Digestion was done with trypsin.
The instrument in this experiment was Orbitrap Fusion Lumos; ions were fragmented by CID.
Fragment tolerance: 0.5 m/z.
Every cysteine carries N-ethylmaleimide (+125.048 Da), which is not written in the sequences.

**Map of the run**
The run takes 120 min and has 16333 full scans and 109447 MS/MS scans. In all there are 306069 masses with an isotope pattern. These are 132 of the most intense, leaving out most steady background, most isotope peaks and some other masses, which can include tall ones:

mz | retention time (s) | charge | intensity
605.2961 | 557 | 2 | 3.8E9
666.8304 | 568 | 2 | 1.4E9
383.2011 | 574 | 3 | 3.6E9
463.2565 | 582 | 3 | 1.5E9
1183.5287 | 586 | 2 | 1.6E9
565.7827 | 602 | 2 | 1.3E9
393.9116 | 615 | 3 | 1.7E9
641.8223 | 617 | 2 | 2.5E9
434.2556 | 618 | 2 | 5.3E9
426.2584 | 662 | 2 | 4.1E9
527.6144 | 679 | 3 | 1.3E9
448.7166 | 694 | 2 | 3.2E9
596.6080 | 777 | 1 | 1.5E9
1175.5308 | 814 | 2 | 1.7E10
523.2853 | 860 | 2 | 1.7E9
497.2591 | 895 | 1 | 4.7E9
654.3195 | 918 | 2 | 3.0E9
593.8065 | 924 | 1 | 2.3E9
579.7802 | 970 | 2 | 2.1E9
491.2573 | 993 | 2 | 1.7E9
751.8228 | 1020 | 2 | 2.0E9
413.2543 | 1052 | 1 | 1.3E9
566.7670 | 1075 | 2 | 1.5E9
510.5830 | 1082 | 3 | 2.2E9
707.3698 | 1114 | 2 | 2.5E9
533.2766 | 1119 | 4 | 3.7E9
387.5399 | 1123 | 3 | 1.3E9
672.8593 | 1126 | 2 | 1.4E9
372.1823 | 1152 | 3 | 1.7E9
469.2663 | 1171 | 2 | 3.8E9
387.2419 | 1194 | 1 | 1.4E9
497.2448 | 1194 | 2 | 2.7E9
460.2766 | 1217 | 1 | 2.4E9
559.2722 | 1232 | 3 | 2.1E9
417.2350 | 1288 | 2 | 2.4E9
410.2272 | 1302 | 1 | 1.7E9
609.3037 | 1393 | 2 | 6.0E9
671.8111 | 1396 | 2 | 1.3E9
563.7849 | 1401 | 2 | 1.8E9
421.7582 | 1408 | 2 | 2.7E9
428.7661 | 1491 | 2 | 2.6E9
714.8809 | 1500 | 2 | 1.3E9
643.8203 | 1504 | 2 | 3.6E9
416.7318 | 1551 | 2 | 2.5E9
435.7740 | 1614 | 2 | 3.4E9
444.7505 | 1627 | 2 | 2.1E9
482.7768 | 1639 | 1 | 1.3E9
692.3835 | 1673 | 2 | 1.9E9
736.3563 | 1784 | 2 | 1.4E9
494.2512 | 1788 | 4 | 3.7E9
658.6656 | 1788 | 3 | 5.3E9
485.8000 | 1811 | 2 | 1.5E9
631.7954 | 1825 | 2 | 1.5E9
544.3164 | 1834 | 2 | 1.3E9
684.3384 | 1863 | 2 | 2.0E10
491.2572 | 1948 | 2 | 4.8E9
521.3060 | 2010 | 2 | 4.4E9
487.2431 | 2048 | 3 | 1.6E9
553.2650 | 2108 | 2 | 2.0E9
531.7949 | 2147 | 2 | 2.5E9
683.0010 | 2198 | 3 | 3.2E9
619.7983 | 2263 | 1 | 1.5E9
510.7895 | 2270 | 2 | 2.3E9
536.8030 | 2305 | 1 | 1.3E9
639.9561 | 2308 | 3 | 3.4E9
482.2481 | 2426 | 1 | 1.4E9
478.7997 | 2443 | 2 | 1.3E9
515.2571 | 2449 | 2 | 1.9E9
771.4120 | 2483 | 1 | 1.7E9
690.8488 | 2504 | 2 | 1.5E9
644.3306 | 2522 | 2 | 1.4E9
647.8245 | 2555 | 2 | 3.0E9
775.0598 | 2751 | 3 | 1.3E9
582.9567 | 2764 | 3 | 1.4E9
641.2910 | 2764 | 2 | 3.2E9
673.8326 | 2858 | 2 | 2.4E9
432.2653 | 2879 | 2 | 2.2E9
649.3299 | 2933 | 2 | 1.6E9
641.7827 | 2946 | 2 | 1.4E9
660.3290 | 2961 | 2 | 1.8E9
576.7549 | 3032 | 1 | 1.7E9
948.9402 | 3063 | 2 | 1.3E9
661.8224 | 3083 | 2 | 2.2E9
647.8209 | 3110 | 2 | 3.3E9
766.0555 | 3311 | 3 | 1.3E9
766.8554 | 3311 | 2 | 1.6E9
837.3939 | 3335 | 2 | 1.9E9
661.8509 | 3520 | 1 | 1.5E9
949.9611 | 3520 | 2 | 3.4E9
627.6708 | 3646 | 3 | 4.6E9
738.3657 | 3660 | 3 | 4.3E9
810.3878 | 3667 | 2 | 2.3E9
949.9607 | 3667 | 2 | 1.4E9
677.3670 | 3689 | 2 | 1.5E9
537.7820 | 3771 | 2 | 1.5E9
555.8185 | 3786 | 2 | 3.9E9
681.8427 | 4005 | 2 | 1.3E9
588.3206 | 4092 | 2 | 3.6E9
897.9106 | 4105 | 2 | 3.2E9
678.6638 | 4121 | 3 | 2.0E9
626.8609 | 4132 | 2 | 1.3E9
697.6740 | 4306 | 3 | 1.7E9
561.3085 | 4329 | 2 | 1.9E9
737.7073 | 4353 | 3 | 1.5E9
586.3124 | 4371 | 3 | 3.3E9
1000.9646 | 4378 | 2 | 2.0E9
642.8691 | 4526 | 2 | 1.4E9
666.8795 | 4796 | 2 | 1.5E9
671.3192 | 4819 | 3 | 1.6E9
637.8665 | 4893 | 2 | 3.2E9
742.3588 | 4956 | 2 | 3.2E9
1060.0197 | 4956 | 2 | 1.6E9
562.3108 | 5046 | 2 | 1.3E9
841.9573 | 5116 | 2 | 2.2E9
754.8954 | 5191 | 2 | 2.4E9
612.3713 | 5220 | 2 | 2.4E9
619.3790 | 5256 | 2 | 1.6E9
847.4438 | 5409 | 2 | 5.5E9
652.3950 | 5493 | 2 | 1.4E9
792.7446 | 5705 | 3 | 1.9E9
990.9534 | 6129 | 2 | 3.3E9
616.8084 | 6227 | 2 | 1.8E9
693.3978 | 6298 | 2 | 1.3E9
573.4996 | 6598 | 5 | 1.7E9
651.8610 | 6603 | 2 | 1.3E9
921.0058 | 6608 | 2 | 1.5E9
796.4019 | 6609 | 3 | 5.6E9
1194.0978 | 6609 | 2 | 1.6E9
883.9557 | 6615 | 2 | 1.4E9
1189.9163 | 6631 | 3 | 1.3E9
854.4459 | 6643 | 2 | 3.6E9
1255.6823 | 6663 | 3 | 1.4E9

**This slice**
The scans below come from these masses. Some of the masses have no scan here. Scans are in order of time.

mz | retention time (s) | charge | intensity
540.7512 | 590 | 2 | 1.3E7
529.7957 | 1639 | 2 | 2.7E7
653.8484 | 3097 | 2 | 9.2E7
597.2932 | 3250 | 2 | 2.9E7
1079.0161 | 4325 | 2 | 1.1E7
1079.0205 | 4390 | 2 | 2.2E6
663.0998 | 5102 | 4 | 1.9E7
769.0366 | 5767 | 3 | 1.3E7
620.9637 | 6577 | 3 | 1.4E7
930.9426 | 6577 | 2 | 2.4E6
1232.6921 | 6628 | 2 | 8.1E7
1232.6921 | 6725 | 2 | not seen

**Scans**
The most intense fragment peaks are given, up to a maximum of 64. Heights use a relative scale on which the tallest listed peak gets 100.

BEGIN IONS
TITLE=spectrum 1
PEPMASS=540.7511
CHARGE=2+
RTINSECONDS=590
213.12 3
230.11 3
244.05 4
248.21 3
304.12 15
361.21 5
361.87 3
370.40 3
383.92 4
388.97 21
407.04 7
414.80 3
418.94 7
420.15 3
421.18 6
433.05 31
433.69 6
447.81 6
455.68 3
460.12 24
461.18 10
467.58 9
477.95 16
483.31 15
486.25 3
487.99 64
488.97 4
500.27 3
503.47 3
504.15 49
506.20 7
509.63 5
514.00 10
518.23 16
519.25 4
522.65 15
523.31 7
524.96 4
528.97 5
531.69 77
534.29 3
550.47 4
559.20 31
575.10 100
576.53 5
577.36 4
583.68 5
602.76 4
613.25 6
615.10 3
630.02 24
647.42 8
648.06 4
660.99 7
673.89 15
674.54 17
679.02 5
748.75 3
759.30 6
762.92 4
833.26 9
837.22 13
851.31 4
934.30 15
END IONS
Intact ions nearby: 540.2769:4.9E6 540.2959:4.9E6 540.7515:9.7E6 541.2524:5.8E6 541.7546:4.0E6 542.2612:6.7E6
Annotation:
y2 +ER 304.12
y3 +E 433.05
y4 +A 504.15
y5 +A 575.10
y7 +YV 837.22
b2 +EN 244.05
b3 +Y 407.04
b4 +V 506.20
b6 +AA 648.06
y8-NH3 934.30
b3-H2O 388.97
b4-H2O 487.99
b5-H2O 559.20
b6-H2O 630.02
b7-H2O 759.30
parent-H2O++ 531.69
Peptide candidates:
- ENYVAAEER | 0.99

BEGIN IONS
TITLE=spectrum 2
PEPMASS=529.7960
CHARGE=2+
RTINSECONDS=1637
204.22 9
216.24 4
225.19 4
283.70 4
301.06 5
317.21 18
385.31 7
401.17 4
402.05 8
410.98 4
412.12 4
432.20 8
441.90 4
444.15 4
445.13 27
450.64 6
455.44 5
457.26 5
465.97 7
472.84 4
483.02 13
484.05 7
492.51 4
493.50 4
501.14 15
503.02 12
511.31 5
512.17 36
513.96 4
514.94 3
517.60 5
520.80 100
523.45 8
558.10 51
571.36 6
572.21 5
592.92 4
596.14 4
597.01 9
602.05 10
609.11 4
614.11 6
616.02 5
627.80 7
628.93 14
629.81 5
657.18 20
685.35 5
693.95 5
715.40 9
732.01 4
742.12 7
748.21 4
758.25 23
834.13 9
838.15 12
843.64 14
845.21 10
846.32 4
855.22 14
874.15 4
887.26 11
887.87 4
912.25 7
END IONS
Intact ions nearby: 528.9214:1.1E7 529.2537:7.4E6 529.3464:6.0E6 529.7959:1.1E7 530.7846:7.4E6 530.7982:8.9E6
Annotation:
y2 +GK 204.22
y4 +LD 432.20
y7 +LAV 715.40
y8 +Q 843.64
b2 +TN 216.24
b4 +QL 457.26
b8 855.22
b5-NH3 511.31
parent-H2O++ 520.80
Peptide candidates:
- TNQLAVLDGK | 0.45
- TNTLKPQEK | 0.10
The fragments do not clearly separate these candidates.

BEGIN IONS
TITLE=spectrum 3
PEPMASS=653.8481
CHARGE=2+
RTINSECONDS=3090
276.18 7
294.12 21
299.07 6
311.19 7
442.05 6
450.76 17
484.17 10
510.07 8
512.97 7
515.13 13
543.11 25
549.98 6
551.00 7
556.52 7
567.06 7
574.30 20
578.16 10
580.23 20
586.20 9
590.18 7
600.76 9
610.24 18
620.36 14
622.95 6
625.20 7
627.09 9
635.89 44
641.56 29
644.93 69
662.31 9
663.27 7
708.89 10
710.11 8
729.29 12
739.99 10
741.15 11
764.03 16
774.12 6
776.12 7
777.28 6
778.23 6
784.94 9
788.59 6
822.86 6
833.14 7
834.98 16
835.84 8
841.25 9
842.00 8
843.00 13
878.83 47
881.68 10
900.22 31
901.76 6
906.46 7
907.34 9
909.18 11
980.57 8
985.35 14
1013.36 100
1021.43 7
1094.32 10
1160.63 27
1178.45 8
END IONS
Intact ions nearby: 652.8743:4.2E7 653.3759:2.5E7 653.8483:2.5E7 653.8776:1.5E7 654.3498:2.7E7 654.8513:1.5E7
Annotation:
y2 +FK 294.12
y5 +NGI 578.16
y6 +W 764.03
y9 +SGI 1021.43
b5 543.11
b6 +W 729.29
b8 +NG 900.22
b8++ 450.76
b9 +I 1013.36
b10 +F 1160.63
a5 515.13
a9 985.35
parent-H2O++ 644.93
Peptide candidates:
- RESGIWNGIFK | 0.99

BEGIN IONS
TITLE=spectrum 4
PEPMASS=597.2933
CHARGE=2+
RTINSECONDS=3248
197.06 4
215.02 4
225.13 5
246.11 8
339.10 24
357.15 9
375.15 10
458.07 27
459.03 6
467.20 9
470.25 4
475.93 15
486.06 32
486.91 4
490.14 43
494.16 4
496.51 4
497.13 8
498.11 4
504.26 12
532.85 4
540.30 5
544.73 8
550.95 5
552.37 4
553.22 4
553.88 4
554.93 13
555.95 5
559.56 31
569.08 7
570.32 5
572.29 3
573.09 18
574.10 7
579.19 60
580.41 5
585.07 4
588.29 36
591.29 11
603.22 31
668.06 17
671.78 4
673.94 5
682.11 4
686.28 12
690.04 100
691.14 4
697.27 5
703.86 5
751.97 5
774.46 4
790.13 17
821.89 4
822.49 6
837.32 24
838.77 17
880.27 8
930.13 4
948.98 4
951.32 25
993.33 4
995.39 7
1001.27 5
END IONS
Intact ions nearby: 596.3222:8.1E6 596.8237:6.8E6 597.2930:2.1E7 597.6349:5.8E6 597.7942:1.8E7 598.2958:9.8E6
Annotation:
y2 +AR 246.11
y3 +E 375.15
y4 +D 490.14
y5 +L 603.22
y7 +FS 837.32
y8 +N 951.32
y9++ +L 532.85
b3 +ELN 357.15
b4 +F 504.26
b5 +S 591.29
y8-H2O++ 467.20
b2-H2O 225.13
b3-H2O 339.10
b4-H2O 486.06
b6-H2O 686.28
a2 215.02
parent-H2O++ 588.29
b4-H2O isotope 486.91
Peptide candidates:
- ELNFSLDEAR | 0.99

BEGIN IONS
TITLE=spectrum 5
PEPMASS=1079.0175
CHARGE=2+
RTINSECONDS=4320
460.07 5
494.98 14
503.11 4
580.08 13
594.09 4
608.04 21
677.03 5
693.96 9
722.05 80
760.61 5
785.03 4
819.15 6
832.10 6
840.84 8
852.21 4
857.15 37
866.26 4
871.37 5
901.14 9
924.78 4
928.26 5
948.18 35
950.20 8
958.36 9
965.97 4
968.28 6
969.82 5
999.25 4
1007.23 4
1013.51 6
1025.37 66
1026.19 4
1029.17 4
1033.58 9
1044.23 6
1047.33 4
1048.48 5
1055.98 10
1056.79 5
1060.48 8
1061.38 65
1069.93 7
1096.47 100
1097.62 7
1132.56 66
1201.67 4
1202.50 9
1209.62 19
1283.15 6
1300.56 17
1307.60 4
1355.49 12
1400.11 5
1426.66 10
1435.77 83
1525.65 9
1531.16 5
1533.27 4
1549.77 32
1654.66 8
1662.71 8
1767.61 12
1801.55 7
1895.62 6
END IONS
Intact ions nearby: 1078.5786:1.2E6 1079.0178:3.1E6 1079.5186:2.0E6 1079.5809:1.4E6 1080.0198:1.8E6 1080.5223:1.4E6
Annotation:
y4 503.11
y7 +PQE 857.15
y8 +A 928.26
y9 +P 1025.37
y10 +A 1096.47
y11 +I 1209.62
y13 +PE 1435.77
y14 +N 1549.77
y15 +L 1662.71
y15++ 832.10
b3 +CEH 494.98
b4 +L 608.04
b5 +N 722.05
b6 +P 819.15
b7 +E 948.18
b8 +I 1061.38
b9 +A 1132.56
b11 +PA 1300.56
b13 +PQ 1525.65
b14 +E 1654.66
b15 +L 1767.61
b16 +Q 1895.62
b8-NH3 1044.23
a4 580.08
a8 1033.58
parent-H2O++ 1069.93
y9 isotope 1026.19
y10 isotope 1097.62
Peptide candidates:
- CEHLNPEIAPAPQELQDK | 0.99

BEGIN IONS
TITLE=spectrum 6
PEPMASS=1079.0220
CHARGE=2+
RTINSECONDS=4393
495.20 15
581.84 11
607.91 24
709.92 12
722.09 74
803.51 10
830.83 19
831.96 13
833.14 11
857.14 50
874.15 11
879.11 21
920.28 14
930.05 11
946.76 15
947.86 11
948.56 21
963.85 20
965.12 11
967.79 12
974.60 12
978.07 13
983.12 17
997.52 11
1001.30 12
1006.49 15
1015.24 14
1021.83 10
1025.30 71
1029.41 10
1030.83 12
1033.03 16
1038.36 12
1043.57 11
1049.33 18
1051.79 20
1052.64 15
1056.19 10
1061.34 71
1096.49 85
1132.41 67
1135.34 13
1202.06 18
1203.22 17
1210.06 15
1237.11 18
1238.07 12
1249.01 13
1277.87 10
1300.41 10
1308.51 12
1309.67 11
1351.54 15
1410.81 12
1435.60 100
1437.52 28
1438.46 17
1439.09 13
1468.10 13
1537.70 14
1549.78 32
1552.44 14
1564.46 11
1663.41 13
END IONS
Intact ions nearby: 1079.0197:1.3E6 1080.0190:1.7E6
The same precursor as scan 5. Recurring here: scan 5's b8, b9, b11, y7, y9, y10, y13 and y14.
Annotation:
y7 857.14
y9 +PA 1025.30
y10 +A 1096.49
y13 +PEI 1435.60
y14 +N 1549.78
y17++ +EHL 965.12
b3 +CEH 495.20
b4 +L 607.91
b5 +N 722.09
b8 +PEI 1061.34
b9 +A 1132.41
b11 +PA 1300.41
a7 920.28
b16++ or b7 948.56
Peptide candidates:
- CEHLNPEIAPAPQELQDK | 0.90

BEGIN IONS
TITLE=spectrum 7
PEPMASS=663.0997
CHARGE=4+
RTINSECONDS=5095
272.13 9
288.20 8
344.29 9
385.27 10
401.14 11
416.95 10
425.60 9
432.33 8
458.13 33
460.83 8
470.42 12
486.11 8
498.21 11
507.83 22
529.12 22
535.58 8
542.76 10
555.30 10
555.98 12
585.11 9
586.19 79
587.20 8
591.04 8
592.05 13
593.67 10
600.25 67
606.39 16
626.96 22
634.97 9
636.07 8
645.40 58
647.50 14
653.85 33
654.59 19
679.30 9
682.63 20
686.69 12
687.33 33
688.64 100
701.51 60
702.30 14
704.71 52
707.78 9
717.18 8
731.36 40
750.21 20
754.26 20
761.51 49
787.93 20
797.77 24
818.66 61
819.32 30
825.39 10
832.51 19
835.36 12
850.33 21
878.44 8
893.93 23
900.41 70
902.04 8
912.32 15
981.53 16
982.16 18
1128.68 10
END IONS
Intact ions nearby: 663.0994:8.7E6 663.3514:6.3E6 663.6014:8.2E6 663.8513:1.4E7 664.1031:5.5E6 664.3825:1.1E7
Annotation:
y2 +LR 288.20
y3 +I 401.14
y4 +G 458.13
y5 +A 529.12
y6 +G 586.19
y7 +T 687.33
y7++ 344.29
y8 +Y 850.33
y8++ 425.60
b9++ 535.58
b11+++ +QP 432.33
b12++ +L 704.71
b12+++ 470.42
b13++ +I 761.51
b14++ +D 818.66
b15++ +Y 900.41
b16++ +Y 982.16
b17+++ +T 688.64
b19+++ +GA 731.36
y6 isotope 587.20
Peptide candidates:
- RLGVYHDQTQPLIDYYTGAGILR | 0.99

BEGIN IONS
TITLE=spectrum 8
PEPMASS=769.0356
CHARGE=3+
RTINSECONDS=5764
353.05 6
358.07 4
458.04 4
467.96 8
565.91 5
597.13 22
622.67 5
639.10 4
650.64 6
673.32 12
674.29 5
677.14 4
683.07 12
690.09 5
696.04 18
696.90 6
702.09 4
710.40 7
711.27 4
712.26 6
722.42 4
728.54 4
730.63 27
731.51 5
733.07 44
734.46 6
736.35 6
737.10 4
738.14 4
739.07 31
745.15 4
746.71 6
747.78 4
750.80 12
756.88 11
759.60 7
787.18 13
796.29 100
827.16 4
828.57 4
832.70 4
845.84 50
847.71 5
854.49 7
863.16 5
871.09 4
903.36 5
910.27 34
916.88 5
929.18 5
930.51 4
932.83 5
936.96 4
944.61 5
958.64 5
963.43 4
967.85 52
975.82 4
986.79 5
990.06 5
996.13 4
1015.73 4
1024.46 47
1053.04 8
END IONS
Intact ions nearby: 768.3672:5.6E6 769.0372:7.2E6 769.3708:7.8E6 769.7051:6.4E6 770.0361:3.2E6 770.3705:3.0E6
Annotation:
y11++ 673.32
y12++ +D 730.63
y13++ +M 796.29
y14++ +V 845.84
y15++ +E 910.27
y16++ +D 967.85
y17++ +L 1024.46
b12++ 696.04
b5-H2O 597.13
Peptide candidates:
- EQLDEVMDTLTDREENVLR | 0.99

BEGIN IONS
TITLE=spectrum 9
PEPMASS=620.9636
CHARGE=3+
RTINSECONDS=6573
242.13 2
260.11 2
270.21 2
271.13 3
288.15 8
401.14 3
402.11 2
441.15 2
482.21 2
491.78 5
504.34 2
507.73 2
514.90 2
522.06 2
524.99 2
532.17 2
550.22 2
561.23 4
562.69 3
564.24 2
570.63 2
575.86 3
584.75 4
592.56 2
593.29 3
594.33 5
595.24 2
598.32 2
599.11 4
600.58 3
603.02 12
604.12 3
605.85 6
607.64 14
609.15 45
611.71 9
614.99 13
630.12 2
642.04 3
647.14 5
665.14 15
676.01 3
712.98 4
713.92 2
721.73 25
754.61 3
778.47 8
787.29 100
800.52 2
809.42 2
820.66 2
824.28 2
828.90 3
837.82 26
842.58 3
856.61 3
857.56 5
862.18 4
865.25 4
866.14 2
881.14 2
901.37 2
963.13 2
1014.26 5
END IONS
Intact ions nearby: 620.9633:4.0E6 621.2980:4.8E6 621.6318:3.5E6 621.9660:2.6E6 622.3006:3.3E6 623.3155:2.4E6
Annotation:
y5 561.23
y8++ +TWD 482.21
y10++ +NH 607.64
y11++ +D 665.14
y12++ +I 721.73
y13++ +M 787.29
y14++ +T 837.82
b2 +WT 288.15
b5 +MID 647.14
b9++ 593.29
y13-H2O++ 778.47
b3-H2O 401.14
a2 260.11
parent-H2O+++ 614.99
Peptide candidates:
- WTMIDNHTWDMILGK | 0.99

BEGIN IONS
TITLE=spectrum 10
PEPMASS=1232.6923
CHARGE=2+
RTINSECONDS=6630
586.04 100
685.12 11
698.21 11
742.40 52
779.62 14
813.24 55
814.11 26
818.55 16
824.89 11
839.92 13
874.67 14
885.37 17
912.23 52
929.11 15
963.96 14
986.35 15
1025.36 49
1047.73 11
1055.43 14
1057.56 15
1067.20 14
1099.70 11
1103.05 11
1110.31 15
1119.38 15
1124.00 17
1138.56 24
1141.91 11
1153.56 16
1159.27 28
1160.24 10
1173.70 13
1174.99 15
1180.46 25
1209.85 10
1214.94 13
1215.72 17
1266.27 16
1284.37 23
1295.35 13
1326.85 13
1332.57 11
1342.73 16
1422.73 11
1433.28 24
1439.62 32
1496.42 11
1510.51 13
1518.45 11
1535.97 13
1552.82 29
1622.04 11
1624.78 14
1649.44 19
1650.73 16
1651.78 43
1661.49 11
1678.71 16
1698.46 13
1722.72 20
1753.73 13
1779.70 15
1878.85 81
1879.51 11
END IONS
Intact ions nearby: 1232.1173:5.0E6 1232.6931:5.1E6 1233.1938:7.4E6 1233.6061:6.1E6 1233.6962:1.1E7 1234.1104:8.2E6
Annotation:
y6 586.04
y7 +V 685.12
y8 +G 742.40
y9 +A 813.24
y10 +V 912.23
y11 +I 1025.36
y12 +I 1138.56
y17 1624.78
y18 +E 1753.73
y22++ 1055.43
b15 1439.62
b16 +I 1552.82
b17 +V 1651.78
b18 +A 1722.72
b19 +G 1779.70
b20 +V 1878.85
y9 isotope 814.11
Peptide candidates:
- VALASGLVESGDNIIIVAGVPVGTGR | 0.90

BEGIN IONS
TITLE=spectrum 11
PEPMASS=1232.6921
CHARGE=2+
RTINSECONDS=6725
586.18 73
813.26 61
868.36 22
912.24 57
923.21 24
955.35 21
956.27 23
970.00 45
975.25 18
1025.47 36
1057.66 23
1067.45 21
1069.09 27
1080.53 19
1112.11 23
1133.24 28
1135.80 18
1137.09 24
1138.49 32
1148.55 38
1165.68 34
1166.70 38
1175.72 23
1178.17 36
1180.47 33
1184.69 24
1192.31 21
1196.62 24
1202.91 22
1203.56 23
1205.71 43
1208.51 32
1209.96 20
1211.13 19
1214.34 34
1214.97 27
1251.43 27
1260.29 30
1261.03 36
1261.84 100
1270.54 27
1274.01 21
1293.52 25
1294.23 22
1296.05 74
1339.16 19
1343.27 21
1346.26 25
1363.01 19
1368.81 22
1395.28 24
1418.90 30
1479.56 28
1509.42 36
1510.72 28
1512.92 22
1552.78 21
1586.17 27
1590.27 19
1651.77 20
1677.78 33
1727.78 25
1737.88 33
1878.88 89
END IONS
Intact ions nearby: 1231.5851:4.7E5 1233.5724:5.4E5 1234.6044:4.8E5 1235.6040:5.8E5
Same precursor as scan 10, but 2 min later. Shared peaks include that scan's b16, b17, b20, y6, y9, y10, y11 and y12.
Annotation:
y6 586.18
y9 +AGV 813.26
y10 +V 912.24
y11 +I 1025.47
y12 +I 1138.49
b16 1552.78
b17 +V 1651.77
b20 +AGV 1878.88
y18-H2O++ 868.36
Peptide candidates:
- VALASGLVESGDNIIIVAGVPVGTGR | 0.60

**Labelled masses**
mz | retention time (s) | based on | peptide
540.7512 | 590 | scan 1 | ENYVAAEER
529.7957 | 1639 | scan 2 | TNQLAVLDGK (only a guess)
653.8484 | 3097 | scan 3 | RESGIWNGIFK
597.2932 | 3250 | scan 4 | ELNFSLDEAR
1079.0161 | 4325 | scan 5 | CEHLNPEIAPAPQELQDK
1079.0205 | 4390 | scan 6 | CEHLNPEIAPAPQELQDK
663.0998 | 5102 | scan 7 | RLGVYHDQTQPLIDYYTGAGILR
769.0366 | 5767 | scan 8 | EQLDEVMDTLTDREENVLR
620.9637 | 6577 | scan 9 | WTMIDNHTWDMILGK
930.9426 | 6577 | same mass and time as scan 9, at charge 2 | WTMIDNHTWDMILGK
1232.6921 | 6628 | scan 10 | VALASGLVESGDNIIIVAGVPVGTGR
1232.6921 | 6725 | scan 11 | VALASGLVESGDNIIIVAGVPVGTGR (uncertain)